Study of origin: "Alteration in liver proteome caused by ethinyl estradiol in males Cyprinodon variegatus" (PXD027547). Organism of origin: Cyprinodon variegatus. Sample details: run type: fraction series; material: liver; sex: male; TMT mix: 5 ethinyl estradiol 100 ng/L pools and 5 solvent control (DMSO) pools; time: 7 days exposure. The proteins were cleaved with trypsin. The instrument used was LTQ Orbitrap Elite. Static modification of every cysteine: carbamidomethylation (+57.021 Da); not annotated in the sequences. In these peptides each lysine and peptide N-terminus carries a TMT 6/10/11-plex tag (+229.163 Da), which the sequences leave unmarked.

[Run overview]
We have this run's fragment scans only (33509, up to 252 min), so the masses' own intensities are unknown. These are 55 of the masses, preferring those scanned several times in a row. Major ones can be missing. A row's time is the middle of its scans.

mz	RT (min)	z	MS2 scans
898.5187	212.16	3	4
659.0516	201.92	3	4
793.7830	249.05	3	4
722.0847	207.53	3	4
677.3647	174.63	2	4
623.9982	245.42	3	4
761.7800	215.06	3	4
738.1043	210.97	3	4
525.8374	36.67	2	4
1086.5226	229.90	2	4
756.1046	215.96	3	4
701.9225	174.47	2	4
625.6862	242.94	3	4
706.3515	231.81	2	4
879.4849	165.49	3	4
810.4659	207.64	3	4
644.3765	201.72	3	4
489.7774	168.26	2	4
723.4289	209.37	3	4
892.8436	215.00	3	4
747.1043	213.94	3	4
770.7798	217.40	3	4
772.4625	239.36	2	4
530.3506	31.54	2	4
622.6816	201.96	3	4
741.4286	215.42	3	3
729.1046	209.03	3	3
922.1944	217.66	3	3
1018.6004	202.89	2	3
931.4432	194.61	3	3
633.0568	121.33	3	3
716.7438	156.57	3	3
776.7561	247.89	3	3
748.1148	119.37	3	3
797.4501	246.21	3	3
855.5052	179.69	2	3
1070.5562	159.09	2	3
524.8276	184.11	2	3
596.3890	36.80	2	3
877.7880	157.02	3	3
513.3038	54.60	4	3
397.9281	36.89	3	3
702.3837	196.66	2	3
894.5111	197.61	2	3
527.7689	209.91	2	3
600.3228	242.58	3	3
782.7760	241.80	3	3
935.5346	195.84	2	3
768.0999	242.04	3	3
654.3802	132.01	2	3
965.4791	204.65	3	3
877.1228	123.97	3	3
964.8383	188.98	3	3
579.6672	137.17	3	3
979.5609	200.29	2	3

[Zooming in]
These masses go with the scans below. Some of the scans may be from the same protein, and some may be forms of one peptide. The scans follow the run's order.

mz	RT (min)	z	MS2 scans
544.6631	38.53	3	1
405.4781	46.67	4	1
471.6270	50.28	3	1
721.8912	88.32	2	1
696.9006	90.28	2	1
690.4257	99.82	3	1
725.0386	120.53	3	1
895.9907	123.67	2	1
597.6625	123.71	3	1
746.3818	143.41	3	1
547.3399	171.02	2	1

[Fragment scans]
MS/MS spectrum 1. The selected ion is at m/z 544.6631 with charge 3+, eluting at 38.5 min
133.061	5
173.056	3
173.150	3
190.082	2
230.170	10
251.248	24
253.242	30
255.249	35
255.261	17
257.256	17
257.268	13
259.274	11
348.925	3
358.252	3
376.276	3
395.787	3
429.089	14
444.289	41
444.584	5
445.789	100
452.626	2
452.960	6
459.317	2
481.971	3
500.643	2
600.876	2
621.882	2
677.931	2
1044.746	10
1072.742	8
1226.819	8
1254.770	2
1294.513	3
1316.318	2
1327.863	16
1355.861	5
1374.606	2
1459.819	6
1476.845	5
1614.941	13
Peptide candidates:
- KKQPGESGN | 90%
Peaks accounted for: y1 = 133.061, y2 = 190.082, b3 = 1072.742, b5 = 1226.819, b6 = 1355.861, y2-NH3 = 173.056, a3 = 1044.746, a6 = 1327.863, whole tag = 230.170

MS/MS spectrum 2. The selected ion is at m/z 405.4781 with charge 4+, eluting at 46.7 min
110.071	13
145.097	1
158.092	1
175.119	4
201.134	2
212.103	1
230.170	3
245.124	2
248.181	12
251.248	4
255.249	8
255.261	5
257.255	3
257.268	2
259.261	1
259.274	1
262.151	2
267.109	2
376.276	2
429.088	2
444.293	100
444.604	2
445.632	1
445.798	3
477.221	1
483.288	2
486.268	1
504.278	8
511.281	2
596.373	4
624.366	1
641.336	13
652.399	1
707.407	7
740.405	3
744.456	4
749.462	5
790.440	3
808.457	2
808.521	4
Peptide candidates: no peptide assigned

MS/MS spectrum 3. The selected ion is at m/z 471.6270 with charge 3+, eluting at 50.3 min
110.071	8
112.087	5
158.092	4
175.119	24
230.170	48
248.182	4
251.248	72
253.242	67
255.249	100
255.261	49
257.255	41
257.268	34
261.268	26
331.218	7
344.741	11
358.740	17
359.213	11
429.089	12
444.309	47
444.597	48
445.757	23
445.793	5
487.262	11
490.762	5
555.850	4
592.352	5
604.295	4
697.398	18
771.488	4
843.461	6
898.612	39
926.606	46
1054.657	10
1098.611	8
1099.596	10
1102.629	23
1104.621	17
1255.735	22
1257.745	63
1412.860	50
Peptide candidates:
- EKPLPSQR | 99%
Peaks accounted for: y1 = 175.119, y4 = 487.262, y6 = 697.398, y7 = 1054.657, b1 = 359.213, b2++ = 358.740, b4 = 926.606, b6++ = 555.850, y1-NH3 = 158.092, a1 = 331.218, a4 = 898.612, parent = 1412.860, immonium R-NH3 = 112.087, whole tag = 230.170

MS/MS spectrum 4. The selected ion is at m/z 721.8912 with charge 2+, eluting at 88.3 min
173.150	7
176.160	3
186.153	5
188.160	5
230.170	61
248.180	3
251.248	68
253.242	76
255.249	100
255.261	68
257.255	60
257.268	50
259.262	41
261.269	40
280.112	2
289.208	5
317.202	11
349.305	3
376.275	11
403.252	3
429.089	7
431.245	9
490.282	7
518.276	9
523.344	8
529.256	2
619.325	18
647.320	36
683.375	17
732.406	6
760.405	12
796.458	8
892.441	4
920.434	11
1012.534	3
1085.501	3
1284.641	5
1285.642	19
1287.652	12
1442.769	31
Peptide candidates:
- SNSEICFK | 99%
Peaks accounted for: y1 = 376.275, y2 = 523.344, y3 = 683.375, y4 = 796.458, y6 = 1012.534, b1 = 317.202, b2 = 431.245, b3 = 518.276, b4 = 647.320, b5 = 760.405, b6 = 920.434, a1 = 289.208, a2 = 403.252, a3 = 490.282, a4 = 619.325, a5 = 732.406, a6 = 892.441, parent = 1442.769, whole tag = 230.170

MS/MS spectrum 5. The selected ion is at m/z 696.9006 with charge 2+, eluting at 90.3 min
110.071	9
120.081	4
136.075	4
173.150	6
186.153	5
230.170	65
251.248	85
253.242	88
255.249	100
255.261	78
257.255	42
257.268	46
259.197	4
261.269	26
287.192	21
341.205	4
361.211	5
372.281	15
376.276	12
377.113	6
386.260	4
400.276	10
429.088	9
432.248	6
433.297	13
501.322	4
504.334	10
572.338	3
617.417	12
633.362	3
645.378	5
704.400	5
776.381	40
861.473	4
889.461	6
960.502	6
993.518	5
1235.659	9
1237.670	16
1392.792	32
Peptide candidates:
- GITCDIAGK | 99%
Peaks accounted for: y1 = 376.276, y2 = 433.297, y3 = 504.334, y4 = 617.417, y7 = 993.518, b1 = 287.192, b2 = 400.276, b3 = 501.322, b5 = 776.381, b6 = 889.461, b7 = 960.502, a1 = 259.197, a2 = 372.281, a6 = 861.473, parent = 1392.792, whole tag = 230.170

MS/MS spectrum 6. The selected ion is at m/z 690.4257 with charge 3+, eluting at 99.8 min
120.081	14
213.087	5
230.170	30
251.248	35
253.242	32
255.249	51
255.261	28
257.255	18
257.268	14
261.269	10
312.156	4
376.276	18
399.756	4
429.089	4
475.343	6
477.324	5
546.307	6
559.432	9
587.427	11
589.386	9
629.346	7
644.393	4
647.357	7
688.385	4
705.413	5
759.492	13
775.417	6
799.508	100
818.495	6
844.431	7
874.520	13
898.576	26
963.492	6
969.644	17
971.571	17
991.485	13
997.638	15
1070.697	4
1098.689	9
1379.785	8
Peptide candidates:
- KPDVVTPN[Deamidated]GLNVK | 99%
Peaks accounted for: y1 = 376.276, y2 = 475.343, y3 = 589.386, y5 = 759.492, y6 = 874.520, y7 = 971.571, b1 = 587.427, b3 = 799.508, b4 = 898.576, b5 = 997.638, b6 = 1098.689, a1 = 559.432, a5 = 969.644, a6 = 1070.697, PD internal = 213.087, PDV internal = 312.156, whole tag = 230.170

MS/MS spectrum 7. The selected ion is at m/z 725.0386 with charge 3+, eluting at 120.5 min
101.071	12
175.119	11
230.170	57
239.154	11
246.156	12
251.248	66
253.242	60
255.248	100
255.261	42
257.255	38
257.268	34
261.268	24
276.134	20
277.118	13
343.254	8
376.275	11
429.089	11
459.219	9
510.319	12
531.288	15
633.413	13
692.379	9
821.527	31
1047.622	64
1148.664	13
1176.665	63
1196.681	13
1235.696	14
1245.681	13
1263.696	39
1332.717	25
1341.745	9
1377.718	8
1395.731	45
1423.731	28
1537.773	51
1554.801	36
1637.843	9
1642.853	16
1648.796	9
Peptide candidates:
- FKSPEESCNQLTQF | 85%
Peaks accounted for: b3 = 821.527, b5 = 1047.622, b6 = 1176.665, b7 = 1263.696, b8 = 1423.731, b9 = 1537.773, y2-H2O = 276.134, y2-NH3 = 277.118, b7-H2O = 1245.681, b10-NH3 = 1648.796, a6 = 1148.664, a7 = 1235.696, a8 = 1395.731, immonium Q = 101.071, whole tag = 230.170

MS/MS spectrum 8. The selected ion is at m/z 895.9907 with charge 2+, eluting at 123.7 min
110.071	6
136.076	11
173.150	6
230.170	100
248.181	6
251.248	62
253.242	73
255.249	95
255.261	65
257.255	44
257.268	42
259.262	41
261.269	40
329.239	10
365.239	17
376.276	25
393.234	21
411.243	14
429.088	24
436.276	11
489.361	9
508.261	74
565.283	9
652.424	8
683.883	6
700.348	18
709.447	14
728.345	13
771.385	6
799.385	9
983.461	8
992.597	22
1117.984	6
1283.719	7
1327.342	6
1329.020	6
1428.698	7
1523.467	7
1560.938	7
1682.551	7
Peptide candidates:
- YN[Deamidated]GYAPSVGYLK | 99%
Peaks accounted for: y1 = 376.276, y2 = 489.361, y3 = 652.424, y4 = 709.447, y7 = 992.597, y10 = 1283.719, b1 = 393.234, b2 = 508.261, b3 = 565.283, b4 = 728.345, b5 = 799.385, b7 = 983.461, a1 = 365.239, a4 = 700.348, a5 = 771.385, immonium Y = 136.076, whole tag = 230.170

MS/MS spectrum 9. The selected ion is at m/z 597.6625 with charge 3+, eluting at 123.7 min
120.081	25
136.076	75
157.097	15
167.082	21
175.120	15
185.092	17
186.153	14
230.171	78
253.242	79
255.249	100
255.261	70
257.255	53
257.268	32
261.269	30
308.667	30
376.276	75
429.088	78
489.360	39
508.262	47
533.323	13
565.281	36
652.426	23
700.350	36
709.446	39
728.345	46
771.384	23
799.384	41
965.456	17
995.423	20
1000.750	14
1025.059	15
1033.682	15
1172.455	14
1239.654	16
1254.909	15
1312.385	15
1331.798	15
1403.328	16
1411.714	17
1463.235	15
Same neutral mass as scan 8, in a different charge state and at about the same time. Shared peaks include that scan's b2, b3, b4, b5, y1, y2, y3 and y4.
Peptide candidates:
- YN[Deamidated]GYAPSVGYLK | 98%
Peaks accounted for: y1 = 376.276, y2 = 489.360, y3 = 652.426, y4 = 709.446, b2 = 508.262, b3 = 565.281, b4 = 728.345, b5 = 799.384, b7-H2O = 965.456, a4 = 700.350, a5 = 771.384, immonium Y = 136.076, whole tag = 230.171

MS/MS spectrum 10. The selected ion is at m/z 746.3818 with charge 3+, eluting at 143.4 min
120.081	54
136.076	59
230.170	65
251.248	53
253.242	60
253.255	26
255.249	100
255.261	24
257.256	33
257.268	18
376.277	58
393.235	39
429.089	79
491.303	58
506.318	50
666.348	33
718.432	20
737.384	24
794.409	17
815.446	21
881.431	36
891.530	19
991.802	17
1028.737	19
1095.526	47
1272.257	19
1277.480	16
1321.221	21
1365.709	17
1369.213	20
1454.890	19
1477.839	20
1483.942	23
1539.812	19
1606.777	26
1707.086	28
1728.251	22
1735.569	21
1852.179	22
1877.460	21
Peptide candidates:
- YLCAGSVDFYNNLDK | 99%
Peaks accounted for: y1 = 376.277, y2 = 491.303, y4 = 718.432, b1 = 393.235, b2 = 506.318, b3 = 666.348, b4 = 737.384, b5 = 794.409, b6 = 881.431, b8 = 1095.526, y5-NH3 = 815.446, immonium F = 120.081, immonium Y = 136.076, whole tag = 230.170

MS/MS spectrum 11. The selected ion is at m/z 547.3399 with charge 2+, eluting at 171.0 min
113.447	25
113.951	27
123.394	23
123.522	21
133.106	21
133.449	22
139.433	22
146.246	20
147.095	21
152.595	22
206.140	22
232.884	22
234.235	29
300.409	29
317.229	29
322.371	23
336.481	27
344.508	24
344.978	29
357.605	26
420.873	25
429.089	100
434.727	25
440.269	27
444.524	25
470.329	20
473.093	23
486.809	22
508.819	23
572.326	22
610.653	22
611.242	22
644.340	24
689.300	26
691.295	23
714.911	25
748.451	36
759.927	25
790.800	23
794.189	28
Peptide candidates: no reliable match

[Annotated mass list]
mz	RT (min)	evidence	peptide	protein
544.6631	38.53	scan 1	KKQPGESGN	Glycogen [starch] synthase (A0A3Q2EEA0)
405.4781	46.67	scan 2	not assigned	-
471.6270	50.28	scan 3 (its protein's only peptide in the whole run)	EKPLPSQR	Diaphanous related formin 1 (A0A3Q2CXX4) (rests on one peptide)
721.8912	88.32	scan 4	SNSEICFK	Tyrosine aminotransferase (A0A3Q2DFZ2)
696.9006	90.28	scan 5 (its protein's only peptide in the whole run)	GITCDIAGK	Canalicular multispecific organic anion transporter 1-like (A0A3Q2CA09) (rests on one peptide)
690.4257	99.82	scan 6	KPDVVTPN[Deamidated]GLNVK	Glycogen [starch] synthase (A0A3Q2EEA0)
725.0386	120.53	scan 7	FKSPEESCNQLTQF	Glycogen [starch] synthase (A0A3Q2EEA0)
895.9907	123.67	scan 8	YN[Deamidated]GYAPSVGYLK	Tyrosine aminotransferase (A0A3Q2DFZ2)
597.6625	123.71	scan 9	YN[Deamidated]GYAPSVGYLK	Tyrosine aminotransferase (A0A3Q2DFZ2)
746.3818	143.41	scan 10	YLCAGSVDFYNNLDK	Glycogen [starch] synthase (A0A3Q2EEA0)
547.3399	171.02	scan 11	not assigned	-

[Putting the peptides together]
- Scans 1, 6, 7 and 10: 4 peptides of Glycogen [starch] synthase (A0A3Q2EEA0). These scans cover residues 214-228, 275-287, 519-532 and 641-649 of its 649 residues.
- Scans 4, 8 and 9: 2 peptides of Tyrosine aminotransferase (A0A3Q2DFZ2). These scans cover residues 120-131 and 362-369 of its 468 residues.